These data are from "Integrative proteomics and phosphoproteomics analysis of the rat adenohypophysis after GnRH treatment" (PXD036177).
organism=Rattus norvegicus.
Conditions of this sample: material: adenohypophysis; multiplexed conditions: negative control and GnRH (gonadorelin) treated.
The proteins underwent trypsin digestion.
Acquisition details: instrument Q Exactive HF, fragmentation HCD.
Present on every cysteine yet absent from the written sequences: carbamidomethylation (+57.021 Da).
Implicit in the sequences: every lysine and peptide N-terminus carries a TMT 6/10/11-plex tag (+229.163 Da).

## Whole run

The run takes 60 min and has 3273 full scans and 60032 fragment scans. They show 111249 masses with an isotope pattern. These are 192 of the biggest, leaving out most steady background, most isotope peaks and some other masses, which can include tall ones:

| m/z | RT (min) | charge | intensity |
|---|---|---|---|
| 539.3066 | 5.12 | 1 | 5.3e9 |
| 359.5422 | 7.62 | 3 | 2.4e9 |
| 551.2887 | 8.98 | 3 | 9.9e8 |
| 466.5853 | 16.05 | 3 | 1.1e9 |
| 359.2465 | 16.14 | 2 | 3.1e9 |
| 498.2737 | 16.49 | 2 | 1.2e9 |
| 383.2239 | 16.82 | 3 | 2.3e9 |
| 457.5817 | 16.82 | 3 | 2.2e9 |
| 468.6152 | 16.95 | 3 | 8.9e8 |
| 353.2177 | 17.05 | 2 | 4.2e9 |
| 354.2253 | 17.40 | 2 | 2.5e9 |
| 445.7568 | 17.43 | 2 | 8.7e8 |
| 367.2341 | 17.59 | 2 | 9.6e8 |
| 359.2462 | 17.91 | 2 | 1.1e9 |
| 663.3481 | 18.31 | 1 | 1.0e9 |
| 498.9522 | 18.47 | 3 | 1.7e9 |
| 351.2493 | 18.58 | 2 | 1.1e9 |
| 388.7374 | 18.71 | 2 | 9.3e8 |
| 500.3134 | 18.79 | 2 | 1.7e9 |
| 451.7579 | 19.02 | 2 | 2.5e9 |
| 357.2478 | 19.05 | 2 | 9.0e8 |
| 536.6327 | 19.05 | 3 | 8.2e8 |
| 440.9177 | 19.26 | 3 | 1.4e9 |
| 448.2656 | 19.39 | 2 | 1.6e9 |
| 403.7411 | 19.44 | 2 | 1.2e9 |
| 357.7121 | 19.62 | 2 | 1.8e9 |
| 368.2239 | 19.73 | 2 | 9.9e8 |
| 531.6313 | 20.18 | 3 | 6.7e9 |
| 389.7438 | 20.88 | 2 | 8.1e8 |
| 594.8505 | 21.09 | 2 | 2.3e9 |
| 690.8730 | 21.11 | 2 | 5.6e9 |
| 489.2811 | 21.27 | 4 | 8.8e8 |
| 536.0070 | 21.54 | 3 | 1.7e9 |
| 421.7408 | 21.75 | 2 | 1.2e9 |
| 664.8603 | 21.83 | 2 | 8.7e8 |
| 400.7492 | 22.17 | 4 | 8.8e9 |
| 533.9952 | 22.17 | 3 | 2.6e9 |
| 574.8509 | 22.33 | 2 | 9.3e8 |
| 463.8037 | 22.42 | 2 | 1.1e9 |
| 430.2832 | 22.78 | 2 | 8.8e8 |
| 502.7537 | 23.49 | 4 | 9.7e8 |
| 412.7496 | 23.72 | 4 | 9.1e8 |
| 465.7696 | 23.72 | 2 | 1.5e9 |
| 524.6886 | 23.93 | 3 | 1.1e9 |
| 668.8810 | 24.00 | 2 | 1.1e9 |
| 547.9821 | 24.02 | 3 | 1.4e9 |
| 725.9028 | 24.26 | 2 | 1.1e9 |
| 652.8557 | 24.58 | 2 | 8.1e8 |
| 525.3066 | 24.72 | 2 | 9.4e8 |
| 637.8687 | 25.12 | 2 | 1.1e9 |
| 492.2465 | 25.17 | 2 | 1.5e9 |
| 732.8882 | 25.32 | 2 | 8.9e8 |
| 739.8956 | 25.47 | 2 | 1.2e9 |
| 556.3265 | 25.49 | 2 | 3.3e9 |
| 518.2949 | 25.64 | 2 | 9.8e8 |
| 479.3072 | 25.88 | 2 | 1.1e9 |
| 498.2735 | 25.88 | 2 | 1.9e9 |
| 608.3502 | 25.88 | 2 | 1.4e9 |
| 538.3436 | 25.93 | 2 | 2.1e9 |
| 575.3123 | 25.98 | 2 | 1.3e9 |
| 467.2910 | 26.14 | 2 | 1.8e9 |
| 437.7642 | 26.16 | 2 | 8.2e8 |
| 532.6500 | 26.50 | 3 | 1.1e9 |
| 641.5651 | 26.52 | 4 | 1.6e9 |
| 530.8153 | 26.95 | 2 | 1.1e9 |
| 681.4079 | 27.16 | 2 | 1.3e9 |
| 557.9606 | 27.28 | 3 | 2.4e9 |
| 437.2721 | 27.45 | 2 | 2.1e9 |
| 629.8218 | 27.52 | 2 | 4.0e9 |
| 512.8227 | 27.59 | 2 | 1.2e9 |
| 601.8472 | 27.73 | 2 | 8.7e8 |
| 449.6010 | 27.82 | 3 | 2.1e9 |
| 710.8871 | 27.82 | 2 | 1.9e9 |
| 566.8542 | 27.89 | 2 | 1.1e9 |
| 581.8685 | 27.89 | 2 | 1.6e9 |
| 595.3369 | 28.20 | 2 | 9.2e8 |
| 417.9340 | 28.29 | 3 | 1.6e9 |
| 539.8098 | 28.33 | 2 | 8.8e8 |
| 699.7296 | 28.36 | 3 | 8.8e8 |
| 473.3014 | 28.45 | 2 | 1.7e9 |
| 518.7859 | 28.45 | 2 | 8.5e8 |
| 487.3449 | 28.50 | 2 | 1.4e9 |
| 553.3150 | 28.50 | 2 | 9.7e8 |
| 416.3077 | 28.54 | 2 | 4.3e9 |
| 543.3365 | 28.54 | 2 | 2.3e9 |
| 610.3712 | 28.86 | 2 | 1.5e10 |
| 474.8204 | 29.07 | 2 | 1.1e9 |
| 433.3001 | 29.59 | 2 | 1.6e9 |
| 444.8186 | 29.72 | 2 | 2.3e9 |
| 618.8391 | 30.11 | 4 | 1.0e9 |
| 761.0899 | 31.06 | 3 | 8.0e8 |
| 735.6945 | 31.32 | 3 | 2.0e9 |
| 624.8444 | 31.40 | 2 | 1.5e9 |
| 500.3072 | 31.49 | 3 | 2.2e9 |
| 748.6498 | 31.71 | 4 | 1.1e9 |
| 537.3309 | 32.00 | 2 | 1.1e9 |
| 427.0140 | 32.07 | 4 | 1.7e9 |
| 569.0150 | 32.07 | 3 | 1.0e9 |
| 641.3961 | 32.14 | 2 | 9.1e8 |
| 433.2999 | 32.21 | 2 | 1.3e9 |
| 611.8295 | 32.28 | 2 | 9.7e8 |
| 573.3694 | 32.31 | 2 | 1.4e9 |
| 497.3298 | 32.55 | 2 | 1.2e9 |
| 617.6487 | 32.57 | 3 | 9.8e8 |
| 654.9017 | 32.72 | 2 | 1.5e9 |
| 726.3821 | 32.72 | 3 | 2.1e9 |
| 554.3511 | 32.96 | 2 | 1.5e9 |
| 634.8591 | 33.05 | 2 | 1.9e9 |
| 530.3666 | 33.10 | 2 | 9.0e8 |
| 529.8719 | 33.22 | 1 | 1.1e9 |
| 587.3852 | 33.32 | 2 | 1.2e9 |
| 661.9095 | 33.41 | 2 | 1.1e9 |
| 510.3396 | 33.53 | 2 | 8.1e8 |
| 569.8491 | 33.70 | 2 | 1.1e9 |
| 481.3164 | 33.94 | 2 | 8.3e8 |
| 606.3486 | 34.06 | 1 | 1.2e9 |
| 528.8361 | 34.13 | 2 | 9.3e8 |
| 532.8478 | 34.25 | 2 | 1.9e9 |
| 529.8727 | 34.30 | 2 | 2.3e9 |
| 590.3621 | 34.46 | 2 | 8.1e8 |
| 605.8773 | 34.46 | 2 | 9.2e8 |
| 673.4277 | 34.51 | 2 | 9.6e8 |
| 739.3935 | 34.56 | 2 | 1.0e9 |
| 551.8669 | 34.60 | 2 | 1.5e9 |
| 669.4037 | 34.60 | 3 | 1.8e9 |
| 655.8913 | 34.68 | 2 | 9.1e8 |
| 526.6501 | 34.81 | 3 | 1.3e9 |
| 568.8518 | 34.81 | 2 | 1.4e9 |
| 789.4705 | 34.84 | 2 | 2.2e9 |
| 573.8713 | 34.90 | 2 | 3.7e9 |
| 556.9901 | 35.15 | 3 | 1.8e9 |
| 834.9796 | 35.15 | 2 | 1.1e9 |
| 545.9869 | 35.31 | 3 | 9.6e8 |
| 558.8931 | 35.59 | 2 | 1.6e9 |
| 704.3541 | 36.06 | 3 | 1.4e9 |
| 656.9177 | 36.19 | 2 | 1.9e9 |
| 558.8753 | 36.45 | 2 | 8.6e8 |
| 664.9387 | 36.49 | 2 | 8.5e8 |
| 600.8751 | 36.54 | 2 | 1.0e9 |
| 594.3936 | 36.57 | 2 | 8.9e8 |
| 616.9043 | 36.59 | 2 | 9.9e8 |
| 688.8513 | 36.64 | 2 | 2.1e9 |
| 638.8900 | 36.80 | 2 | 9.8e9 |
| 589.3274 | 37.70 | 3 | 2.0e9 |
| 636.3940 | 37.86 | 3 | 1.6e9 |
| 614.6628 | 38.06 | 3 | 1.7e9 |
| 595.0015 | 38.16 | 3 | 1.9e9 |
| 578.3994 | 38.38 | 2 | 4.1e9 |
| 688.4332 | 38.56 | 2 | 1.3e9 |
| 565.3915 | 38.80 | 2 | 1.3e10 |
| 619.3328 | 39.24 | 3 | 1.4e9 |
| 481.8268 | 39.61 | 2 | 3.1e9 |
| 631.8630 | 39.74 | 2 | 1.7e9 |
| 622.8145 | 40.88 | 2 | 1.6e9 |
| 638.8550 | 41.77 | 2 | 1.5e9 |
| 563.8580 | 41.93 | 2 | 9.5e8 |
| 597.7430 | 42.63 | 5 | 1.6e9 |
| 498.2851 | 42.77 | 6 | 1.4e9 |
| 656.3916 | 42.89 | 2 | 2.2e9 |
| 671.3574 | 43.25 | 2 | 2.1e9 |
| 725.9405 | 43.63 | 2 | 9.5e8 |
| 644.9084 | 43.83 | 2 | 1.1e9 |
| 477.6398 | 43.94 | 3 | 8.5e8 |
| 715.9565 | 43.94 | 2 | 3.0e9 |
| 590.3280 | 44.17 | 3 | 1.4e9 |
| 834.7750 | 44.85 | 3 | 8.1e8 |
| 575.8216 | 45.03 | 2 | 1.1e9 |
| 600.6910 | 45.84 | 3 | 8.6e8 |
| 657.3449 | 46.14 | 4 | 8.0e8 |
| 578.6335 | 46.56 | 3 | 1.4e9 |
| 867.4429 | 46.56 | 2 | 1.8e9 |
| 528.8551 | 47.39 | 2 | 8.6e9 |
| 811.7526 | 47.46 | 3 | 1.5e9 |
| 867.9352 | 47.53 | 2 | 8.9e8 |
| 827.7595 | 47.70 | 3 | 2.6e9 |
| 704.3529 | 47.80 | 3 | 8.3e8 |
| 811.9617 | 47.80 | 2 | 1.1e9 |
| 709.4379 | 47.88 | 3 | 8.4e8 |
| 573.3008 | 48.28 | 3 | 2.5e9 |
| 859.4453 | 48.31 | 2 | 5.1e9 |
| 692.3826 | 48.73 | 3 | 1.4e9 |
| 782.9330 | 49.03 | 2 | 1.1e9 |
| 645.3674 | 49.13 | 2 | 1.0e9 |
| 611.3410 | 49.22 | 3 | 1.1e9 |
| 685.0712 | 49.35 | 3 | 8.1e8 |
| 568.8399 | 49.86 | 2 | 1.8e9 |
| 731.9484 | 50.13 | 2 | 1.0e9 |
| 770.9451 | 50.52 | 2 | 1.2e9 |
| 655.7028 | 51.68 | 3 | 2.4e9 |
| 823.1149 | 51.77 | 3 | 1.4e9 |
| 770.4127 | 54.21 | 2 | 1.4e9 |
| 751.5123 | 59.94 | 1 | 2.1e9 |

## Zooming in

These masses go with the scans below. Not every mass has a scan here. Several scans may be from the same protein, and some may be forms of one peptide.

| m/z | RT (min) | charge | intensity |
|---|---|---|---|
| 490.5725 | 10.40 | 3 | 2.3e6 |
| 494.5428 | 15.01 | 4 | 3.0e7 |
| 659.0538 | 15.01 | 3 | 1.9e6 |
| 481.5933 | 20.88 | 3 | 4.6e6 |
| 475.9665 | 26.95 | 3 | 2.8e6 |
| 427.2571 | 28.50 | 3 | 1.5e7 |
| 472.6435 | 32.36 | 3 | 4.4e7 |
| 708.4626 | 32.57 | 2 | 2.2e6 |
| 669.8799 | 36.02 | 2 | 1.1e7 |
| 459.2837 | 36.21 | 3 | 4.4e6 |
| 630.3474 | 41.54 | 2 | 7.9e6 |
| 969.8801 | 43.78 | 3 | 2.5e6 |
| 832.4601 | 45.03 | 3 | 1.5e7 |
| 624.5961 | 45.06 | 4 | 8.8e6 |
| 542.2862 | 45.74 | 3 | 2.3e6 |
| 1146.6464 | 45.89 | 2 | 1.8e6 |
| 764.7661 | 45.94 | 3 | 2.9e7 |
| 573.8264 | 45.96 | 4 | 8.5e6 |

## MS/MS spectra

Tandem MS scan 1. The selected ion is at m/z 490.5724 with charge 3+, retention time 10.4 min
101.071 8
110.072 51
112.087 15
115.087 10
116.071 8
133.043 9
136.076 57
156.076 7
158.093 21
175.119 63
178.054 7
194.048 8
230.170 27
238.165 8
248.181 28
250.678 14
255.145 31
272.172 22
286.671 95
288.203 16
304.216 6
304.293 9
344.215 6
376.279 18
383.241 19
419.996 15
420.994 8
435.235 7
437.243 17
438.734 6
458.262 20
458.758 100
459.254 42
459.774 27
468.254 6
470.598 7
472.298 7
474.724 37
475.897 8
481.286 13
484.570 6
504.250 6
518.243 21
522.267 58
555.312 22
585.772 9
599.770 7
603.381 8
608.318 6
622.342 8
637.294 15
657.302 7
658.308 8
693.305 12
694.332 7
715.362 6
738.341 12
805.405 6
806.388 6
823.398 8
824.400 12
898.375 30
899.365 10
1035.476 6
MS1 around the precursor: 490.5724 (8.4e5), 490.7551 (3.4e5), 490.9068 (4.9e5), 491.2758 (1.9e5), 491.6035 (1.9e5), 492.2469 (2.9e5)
Possible identities: {"RADCTDSYPR": "firm, 99%"}
Protein: Tetratricopeptide repeat protein 17 (Ttc17, B5DEL3)
What each peak is: y1+ at 175.119; y2+ at 272.172; y3+ at 435.235; y4+ at 522.267; y5+ at 637.294; y6+ at 738.341; y7+ at 898.375; b3++ at 286.671; b6++ at 474.724; b7+ at 1035.476; b7++ at 518.243; b8++ at 599.770; y1-NH3+ at 158.093; y2-NH3+ at 255.145; b3-NH3+ at 555.312; prec-H2O+++ at 484.570; Imm-R-NH3 at 112.087; Imm-C(cam) at 133.043; Imm-Y at 136.076; intact tag at 230.170

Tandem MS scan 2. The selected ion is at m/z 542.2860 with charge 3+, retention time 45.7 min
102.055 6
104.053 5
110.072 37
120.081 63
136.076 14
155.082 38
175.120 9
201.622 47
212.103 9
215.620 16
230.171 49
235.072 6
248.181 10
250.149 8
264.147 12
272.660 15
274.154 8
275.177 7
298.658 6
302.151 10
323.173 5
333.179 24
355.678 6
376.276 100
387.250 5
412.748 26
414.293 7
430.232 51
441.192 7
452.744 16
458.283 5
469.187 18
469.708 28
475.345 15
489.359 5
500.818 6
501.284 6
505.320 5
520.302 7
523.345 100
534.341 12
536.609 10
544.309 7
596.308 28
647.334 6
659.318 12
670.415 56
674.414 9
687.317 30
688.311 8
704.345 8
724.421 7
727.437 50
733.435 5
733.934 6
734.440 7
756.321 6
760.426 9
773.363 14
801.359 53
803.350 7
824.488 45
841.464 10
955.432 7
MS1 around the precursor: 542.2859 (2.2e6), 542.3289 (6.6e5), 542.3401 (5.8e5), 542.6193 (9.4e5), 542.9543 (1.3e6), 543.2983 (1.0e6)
Possible identities: not identified

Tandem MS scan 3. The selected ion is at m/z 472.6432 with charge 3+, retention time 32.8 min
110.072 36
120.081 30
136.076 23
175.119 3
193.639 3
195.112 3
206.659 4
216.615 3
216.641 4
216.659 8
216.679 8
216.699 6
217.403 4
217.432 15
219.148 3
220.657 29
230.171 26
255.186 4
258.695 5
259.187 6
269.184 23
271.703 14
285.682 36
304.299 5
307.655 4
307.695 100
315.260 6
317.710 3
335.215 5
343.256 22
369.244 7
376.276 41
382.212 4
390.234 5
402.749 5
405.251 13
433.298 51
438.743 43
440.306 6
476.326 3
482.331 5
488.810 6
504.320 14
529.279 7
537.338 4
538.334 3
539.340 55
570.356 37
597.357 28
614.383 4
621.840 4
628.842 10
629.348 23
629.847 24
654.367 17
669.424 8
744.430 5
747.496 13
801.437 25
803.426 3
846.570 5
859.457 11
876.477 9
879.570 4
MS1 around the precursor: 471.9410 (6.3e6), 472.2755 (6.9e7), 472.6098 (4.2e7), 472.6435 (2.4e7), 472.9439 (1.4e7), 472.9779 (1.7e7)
Possible identities: {"IPPPLVHGK": "firm, 99%"}
Protein: Creatine kinase U-type, mitochondrial (Ckmt1, P25809)
What each peak is: y1+ at 376.276; y2+ at 433.298; y3+ at 570.356; y3++ at 285.682; y4+ at 669.424; y4++ at 335.215; y6+ at 879.570; y7++ at 488.810; y8++ at 537.338; b1+ at 343.256; b2+ at 440.306; b5+ at 747.496; b6+ at 846.570; a1+ at 315.260; int PPPL at 405.251; int PPPLV at 504.320; Imm-H at 110.072; intact tag at 230.171
Likely interfering peptide: RLDFDYK, charge 3, m/z 472.28; its peaks: y2+ at 539.340; b3+ at 614.383; y3+ at 654.367; y4+ at 801.437; b5+ at 876.477

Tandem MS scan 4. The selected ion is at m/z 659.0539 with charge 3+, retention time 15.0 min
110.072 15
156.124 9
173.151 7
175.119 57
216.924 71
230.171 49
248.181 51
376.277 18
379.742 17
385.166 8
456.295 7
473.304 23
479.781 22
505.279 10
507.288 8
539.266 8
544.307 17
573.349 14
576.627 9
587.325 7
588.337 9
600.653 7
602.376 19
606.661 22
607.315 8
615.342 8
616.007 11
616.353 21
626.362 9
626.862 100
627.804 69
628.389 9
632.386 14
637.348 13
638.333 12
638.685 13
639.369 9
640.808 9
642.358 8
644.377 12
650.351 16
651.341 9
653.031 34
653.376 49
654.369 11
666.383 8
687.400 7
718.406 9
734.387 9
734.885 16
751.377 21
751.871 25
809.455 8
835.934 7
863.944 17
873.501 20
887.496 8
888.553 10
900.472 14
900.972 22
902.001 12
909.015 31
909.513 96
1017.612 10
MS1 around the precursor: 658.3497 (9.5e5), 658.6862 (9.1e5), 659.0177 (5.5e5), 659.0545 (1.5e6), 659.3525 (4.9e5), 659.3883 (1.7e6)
Possible identities: {"TAKEEAERPEK": "good, 90%"}
Protein: Glucosidase 2 subunit beta (Prkcsh, F7EM53)
What each peak is: y1+ at 376.277; y3+ at 602.376; y4++ at 379.742; y6++ at 479.781; y7++ at 544.307; b4+ at 888.553; b5+ at 1017.612; b8++ at 687.400; prec-NH3+++ at 653.376; intact tag at 230.171

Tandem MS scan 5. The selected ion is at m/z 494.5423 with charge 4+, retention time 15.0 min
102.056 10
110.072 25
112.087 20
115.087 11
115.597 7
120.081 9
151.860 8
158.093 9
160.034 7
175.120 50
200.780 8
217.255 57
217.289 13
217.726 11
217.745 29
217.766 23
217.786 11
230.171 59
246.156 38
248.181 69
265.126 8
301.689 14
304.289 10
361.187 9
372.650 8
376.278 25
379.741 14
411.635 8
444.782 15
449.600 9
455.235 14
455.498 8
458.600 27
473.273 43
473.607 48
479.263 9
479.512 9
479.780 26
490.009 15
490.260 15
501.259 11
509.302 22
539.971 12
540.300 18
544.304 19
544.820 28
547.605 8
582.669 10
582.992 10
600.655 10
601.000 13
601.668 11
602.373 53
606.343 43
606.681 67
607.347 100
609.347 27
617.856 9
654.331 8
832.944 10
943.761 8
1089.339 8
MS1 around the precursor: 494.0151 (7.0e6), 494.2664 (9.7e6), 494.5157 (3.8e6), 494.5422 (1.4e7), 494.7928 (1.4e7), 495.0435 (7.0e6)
Same neutral mass as scan 4, at another charge and at about the same time. Recurring here: that scan's y1+, y3+, y4++, y6++ and y7++.
Possible identities: {"TAKEEAERPEK": "firm, 99%"}
Protein: Glucosidase 2 subunit beta (Prkcsh, F7EM53)
What each peak is: y1+ at 376.278; y3+ at 602.373; y3++ at 301.689; y4++ at 379.741; y6++ at 479.780; y7++ at 544.304; b4++ at 444.782; b5++ at 509.302; b6++ at 544.820; b7++ at 609.347; b8+++ at 458.600; Imm-E at 102.056; Imm-R-NH3 at 112.087; intact tag at 230.171

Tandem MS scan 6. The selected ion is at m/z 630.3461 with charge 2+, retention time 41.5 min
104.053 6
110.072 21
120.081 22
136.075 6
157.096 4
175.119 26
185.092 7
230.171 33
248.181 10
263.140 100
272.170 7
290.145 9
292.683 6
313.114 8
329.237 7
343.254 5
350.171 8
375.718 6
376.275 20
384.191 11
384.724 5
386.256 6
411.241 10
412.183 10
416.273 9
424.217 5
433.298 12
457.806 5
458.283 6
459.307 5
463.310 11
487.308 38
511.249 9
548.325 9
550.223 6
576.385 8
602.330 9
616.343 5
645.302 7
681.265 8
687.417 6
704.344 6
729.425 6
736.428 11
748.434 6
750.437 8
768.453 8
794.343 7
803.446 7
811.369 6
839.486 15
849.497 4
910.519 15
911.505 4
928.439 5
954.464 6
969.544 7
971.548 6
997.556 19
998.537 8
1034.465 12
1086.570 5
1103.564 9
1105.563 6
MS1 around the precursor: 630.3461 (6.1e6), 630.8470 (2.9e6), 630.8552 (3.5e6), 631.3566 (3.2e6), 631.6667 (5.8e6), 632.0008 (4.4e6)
Possible identities: {"VSAPPSAASPF": "firm, 99%"}
Protein: Synaptopodin (Synpo, Q9Z327)
What each peak is: y2+ at 263.140; y3+ at 350.171; b1+ at 329.237; b2+ at 416.273; b3+ at 487.308; b6+ at 768.453; b7+ at 839.486; b8+ at 910.519; b9+ at 997.556; b6-H2O+ at 750.437; a3+ at 459.307; int PPSAA at 424.217; int PPSAAS at 511.249; Imm-F at 120.081; intact tag at 230.171

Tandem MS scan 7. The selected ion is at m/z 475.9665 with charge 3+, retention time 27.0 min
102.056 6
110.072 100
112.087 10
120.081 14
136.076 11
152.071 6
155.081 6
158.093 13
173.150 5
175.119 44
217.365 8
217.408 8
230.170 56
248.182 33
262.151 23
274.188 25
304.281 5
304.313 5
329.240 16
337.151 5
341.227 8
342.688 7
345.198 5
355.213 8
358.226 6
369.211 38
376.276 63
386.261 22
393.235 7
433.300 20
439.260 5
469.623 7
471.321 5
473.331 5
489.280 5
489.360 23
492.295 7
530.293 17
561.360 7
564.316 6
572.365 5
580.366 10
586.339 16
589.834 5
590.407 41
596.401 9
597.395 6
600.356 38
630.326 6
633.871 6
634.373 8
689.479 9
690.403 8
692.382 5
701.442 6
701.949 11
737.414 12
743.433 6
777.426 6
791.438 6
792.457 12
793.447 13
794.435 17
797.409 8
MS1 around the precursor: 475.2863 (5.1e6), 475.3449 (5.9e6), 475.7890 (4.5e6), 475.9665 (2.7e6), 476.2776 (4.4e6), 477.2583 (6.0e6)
Possible identities: {"QLEHVTIK": "firm, 99%"}
Protein: Laforin (Epm2a, Q91XQ2)
What each peak is: y1+ at 376.276; y2+ at 489.360; y3+ at 590.407; y4+ at 689.479; b1+ at 358.226; b3+ at 600.356; b4+ at 737.414; b4++ at 369.211; a3+ at 572.365; Imm-E at 102.056; Imm-H at 110.072; intact tag at 230.170

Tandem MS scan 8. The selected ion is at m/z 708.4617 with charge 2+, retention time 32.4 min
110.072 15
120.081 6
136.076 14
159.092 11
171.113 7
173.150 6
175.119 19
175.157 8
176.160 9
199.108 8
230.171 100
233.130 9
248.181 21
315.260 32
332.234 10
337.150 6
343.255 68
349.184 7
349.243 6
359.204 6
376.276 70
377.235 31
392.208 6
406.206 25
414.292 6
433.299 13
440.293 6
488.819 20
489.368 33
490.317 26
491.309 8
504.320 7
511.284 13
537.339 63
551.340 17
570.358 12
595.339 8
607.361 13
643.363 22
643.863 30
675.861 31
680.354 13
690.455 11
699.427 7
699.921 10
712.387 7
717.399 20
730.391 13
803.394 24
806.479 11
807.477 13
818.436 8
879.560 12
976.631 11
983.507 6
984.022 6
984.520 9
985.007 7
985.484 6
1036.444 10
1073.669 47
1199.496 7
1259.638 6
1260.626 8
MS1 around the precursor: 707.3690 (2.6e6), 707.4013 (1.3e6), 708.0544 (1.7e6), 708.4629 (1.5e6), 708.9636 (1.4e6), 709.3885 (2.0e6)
Same neutral mass as scan 3, at another charge and at about the same time. Recurring here: that scan's b1+, y1+, y2+, y3+, y6+ and y8++.
Possible identities: {"IPPPLVHGK": "firm, 99%"}
Protein: Creatine kinase U-type, mitochondrial (Ckmt1, P25809)
What each peak is: y1+ at 376.276; y2+ at 433.299; y3+ at 570.358; y6+ at 879.560; y8+ at 1073.669; y8++ at 537.339; b1+ at 343.255; a1+ at 315.260; int PPPLV at 504.320; Imm-H at 110.072; intact tag at 230.171

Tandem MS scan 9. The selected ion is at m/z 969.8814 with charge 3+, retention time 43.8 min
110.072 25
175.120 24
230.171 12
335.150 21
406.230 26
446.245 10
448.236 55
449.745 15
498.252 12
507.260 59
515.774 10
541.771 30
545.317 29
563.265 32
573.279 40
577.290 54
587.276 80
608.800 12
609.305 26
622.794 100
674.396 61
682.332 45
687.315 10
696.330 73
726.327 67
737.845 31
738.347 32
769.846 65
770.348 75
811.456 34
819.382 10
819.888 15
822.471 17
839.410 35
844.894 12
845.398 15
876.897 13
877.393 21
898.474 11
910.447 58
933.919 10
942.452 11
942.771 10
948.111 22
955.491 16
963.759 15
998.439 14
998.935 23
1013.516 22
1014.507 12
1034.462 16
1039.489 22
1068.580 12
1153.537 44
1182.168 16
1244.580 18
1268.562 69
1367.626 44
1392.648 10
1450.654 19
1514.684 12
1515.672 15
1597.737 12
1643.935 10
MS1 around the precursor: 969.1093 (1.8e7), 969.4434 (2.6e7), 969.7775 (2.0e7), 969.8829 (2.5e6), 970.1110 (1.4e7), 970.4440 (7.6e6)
Possible identities: {"SEVPPTDIPVPEVTEPKEEK": "good, 90%"}
Protein: Glucosidase 2 subunit beta (Prkcsh, F7EM53)
What each peak is: y10+ at 1643.935; y10++ at 822.471; y17++ at 1182.168; b2+ at 446.245; b3+ at 545.317; b7+ at 955.491; b8+ at 1068.580; intact tag at 230.171

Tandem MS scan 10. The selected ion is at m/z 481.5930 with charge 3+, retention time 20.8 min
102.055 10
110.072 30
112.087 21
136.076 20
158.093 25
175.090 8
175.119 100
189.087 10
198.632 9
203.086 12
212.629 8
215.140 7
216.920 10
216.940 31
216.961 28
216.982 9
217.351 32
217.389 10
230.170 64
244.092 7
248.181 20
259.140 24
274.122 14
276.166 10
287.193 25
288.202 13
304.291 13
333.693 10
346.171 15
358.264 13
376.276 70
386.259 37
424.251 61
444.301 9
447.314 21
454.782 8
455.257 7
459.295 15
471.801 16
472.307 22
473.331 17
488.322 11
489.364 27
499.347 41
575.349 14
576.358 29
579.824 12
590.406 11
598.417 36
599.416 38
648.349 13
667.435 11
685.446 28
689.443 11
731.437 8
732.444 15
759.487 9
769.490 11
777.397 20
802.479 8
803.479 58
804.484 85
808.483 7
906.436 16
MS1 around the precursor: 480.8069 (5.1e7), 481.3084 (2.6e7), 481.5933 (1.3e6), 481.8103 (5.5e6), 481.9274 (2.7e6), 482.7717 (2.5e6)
Possible identities: {"GHIEECTVLR": "firm, 99%"}
Protein: CUGBP, Elav-like family member 6 (Celf6, A0A8I6GE07)
What each peak is: y1+ at 175.119; y2+ at 288.202; y4+ at 488.322; y5+ at 648.349; y6+ at 777.397; y7+ at 906.436; b1+ at 287.193; b2+ at 424.251; b2++ at 212.629; b4++ at 333.693; y1-NH3+ at 158.093; Imm-E at 102.055; Imm-H at 110.072; Imm-R-NH3 at 112.087; intact tag at 230.170

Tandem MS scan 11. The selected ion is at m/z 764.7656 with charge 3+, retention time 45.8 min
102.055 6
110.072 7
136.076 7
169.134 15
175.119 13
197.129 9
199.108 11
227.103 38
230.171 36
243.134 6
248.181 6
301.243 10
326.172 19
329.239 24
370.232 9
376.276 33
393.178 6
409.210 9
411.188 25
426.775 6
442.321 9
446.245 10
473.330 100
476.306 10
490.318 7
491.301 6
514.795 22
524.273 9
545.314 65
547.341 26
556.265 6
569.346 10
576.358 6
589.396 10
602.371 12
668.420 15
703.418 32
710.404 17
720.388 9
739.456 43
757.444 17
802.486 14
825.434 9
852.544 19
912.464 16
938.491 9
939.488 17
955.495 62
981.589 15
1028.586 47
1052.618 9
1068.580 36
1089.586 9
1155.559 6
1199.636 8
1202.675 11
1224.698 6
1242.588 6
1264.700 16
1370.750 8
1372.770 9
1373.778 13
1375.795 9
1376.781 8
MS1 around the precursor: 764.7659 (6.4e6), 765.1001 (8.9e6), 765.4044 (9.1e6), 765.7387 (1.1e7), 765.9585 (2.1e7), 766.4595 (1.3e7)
Compared with scan 9, the neutral mass is about 615.35 Da lighter. Recurring here: scan 9's b2+, b3+, b7+ and b8+. Shifted by that mass, divided by the ion's charge: that scan's y10+ to 1028.586 (y7+ here), y10++ to 514.795 (y7++ here).
Possible identities: {"SEVPPTDIPVPEVTEPK": "firm, 99%"}
Protein: Glucosidase 2 subunit beta (Prkcsh, F7EM53)
What each peak is: y1+ at 376.276; y2+ at 473.330; y3+ at 602.371; y4+ at 703.418; y5+ at 802.486; y7+ at 1028.586; y7++ at 514.795; y9+ at 1224.698; b2+ at 446.245; b3+ at 545.314; b7+ at 955.495; b8+ at 1068.580; b10+ at 1264.700; int VP-CO at 169.134; int VP at 197.129; int PT at 199.108; int PE at 227.103; int EVP at 326.172; int PPTD at 411.188; int PPTDI at 524.273; int PEVTE at 556.265; Imm-E at 102.055; intact tag at 230.171

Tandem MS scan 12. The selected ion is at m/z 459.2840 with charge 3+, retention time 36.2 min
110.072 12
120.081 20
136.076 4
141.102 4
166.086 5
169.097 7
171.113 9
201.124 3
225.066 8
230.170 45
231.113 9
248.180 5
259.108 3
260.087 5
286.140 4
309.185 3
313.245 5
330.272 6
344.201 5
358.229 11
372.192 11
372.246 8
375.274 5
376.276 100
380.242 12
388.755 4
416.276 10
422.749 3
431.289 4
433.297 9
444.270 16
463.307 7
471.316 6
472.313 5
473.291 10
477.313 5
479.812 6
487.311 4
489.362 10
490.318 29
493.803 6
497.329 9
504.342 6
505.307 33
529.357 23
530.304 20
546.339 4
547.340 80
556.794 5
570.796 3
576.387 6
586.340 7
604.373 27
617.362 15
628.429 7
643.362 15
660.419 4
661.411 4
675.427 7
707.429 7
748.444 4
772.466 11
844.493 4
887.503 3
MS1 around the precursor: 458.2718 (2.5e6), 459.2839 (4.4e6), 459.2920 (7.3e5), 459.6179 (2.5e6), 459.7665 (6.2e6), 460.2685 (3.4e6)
Possible identities: {"QFVPAVEK": "speculative, 35%", "SVSGVLNGGK": "speculative, 30%", "other": "speculative, 35%"}
More than one peptide fits the precursor and some of the fragments.
What each peak is (top candidate): y1+ at 376.276; y4+ at 675.427; b1+ at 358.229; b2+ at 505.307; b3+ at 604.373; b5+ at 772.466; y2-H2O+ at 487.311; a2+ at 477.313; a3+ at 576.387; int FVP at 344.201; Imm-F at 120.081; intact tag at 230.170

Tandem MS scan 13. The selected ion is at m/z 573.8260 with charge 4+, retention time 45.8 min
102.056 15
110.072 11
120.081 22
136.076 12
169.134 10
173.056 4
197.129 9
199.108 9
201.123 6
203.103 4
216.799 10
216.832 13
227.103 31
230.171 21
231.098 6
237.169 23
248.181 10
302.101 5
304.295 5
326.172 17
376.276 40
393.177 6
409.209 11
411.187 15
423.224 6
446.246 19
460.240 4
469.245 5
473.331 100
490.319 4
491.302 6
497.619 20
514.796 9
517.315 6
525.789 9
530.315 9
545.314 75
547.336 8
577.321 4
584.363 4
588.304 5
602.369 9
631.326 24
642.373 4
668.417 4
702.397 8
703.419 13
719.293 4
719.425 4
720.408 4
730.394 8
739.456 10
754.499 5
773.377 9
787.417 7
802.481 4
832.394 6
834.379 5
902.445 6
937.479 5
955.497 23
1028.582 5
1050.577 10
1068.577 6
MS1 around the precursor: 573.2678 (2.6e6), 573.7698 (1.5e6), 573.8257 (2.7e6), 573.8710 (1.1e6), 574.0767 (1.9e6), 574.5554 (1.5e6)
Same neutral mass as scan 11, at another charge and at about the same time. Recurring here: that scan's b8+, y1+, y2+, y3+, y4+, y5+, y7+ and y7++.
Possible identities: {"SEVPPTDIPVPEVTEPK": "firm, 99%"}
Protein: Glucosidase 2 subunit beta (Prkcsh, F7EM53)
What each peak is: y1+ at 376.276; y2+ at 473.331; y2++ at 237.169; y3+ at 602.369; y4+ at 703.419; y5+ at 802.481; y7+ at 1028.582; y7++ at 514.796; b2+ at 446.246; b3+ at 545.314; b4+ at 642.373; b7+ at 955.497; b8+ at 1068.577; y3-H2O+ at 584.363; b7-H2O+ at 937.479; b8-H2O+ at 1050.577; a3+ at 517.315; int VP-CO at 169.134; int VP at 197.129; int PT at 199.108; int VT at 201.123; int TE-CO at 203.103; int PE at 227.103; int TE at 231.098; int EVP at 326.172; int PPTD at 411.187; int EVPP at 423.224; Imm-E at 102.056; intact tag at 230.171

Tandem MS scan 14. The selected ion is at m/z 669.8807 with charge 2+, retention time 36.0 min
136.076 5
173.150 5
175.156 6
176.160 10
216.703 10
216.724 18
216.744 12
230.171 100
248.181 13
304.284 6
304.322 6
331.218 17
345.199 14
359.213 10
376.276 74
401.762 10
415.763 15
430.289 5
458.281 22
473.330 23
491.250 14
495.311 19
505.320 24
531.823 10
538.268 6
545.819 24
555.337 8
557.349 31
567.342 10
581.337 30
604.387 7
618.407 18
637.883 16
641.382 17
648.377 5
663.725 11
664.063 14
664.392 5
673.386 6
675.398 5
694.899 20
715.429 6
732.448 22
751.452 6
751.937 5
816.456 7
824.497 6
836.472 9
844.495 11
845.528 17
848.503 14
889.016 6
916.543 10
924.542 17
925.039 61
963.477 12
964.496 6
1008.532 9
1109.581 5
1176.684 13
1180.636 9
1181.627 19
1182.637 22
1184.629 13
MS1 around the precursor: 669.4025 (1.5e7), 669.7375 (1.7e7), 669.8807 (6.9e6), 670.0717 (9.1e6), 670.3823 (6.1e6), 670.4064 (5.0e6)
Possible identities: {"TCPFLDK": "good, 95%"}
Protein: Rab-3A-interacting protein (Rab3ip, Q62739)
What each peak is: y1+ at 376.276; y3+ at 604.387; y4+ at 751.452; y5+ at 848.503; y6+ at 1008.532; b1+ at 331.218; b2+ at 491.250; b6+ at 963.477; intact tag at 230.171

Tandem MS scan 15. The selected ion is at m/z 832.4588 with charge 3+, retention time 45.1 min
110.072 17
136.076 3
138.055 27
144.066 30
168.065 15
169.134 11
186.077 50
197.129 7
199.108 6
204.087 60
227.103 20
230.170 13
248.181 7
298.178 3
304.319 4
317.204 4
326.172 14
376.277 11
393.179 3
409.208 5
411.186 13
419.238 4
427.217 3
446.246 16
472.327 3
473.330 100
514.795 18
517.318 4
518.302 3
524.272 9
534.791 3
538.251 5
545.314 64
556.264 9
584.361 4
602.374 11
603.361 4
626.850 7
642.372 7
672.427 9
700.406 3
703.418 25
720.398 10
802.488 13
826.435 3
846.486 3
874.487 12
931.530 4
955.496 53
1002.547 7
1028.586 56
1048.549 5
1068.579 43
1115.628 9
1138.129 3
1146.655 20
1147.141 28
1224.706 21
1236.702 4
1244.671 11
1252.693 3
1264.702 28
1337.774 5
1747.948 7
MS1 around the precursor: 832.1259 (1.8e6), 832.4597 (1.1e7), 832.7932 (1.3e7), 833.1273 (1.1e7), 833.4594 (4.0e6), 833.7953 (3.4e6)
Possible identities: unidentified

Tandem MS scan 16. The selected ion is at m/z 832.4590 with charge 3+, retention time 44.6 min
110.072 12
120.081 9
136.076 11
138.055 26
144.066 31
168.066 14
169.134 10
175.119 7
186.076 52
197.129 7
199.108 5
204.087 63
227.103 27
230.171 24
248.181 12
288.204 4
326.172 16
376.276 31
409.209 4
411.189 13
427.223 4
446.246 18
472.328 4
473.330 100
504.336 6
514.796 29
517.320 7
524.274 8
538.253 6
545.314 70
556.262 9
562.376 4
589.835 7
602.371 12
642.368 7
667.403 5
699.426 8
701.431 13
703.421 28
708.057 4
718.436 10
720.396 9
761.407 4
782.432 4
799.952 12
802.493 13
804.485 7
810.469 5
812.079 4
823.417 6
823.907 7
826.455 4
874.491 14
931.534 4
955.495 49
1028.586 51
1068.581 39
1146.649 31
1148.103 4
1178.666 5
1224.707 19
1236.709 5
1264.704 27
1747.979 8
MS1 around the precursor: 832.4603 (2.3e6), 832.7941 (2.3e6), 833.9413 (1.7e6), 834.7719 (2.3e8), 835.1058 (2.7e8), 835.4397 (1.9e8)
Possible identities: {"SEVPPTDIPVPEVTEPK and O-linked sugar of composition HexNAc1 (+203.079 Da), position not fixed by the fragments": "good, 90%"}
Protein: Glucosidase 2 subunit beta (Prkcsh, F7EM53)
What each peak is: y1+ at 376.276; y2+ at 473.330; y3+ at 602.371; y4+ at 703.421; y5+ at 802.493; y6+ at 931.534; y7+ at 1028.586; y7++ at 514.796; y9+ at 1224.707; y14+ at 1747.979; y14++ at 874.491; b2+ at 446.246; b3+ at 545.314; b4+ at 642.368; b7+ at 955.495; b8+ at 1068.581; b10+ at 1264.704; a3+ at 517.320; a10+ at 1236.709; oxonium HexNAc fragment at 138.055; oxonium HexNAc fragment at 144.066; oxonium HexNAc-2H2O at 168.066; oxonium HexNAc-H2O at 186.076; oxonium HexNAc at 204.087; Y0++ at 1146.649; int VP-CO at 169.134; int VP at 197.129; int PT at 199.108; int PE at 227.103; int EVP at 326.172; int PPTD at 411.189; int PTDI at 427.223; int PPTDI at 524.274; int PEVTE at 556.262; intact tag at 230.171

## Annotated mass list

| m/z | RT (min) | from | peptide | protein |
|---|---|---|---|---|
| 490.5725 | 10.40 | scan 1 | RADCTDSYPR | Ttc17 |
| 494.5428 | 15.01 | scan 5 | TAKEEAERPEK | Prkcsh |
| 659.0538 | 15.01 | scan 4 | TAKEEAERPEK | Prkcsh |
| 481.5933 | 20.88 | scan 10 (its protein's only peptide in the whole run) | GHIEECTVLR | Celf6 (rests on one peptide) |
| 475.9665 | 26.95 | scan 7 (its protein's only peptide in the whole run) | QLEHVTIK | Epm2a (rests on one peptide) |
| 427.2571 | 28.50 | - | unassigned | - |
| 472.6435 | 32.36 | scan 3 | IPPPLVHGK | Ckmt1 |
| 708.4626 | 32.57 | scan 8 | IPPPLVHGK | Ckmt1 |
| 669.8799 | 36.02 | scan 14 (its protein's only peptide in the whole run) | TCPFLDK | Rab3ip (rests on one peptide) |
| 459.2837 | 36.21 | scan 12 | QFVPAVEK (only a guess) | - |
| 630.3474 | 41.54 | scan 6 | VSAPPSAASPF | Synpo |
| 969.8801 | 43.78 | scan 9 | SEVPPTDIPVPEVTEPKEEK | Prkcsh |
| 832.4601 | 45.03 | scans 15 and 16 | SEVPPTDIPVPEVTEPK with O-linked sugar of composition HexNAc1 (+203.079 Da) (unlocalised) | Prkcsh |
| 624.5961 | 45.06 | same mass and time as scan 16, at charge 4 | SEVPPTDIPVPEVTEPK, carrying O-linked sugar of composition HexNAc1 (+203.079 Da) at an undetermined site | Prkcsh |
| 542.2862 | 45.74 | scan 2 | unassigned | - |
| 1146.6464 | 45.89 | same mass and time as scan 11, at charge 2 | SEVPPTDIPVPEVTEPK | Prkcsh |
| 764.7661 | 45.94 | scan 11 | SEVPPTDIPVPEVTEPK | Prkcsh |
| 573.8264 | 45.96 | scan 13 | SEVPPTDIPVPEVTEPK | Prkcsh |

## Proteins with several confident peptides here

- Scans 4, 5, 9, 11, 13 and 16: 3 peptides of Glucosidase 2 subunit beta (Prkcsh, F7EM53). These scans cover residues 177-187 and 281-300 of its 525 residues.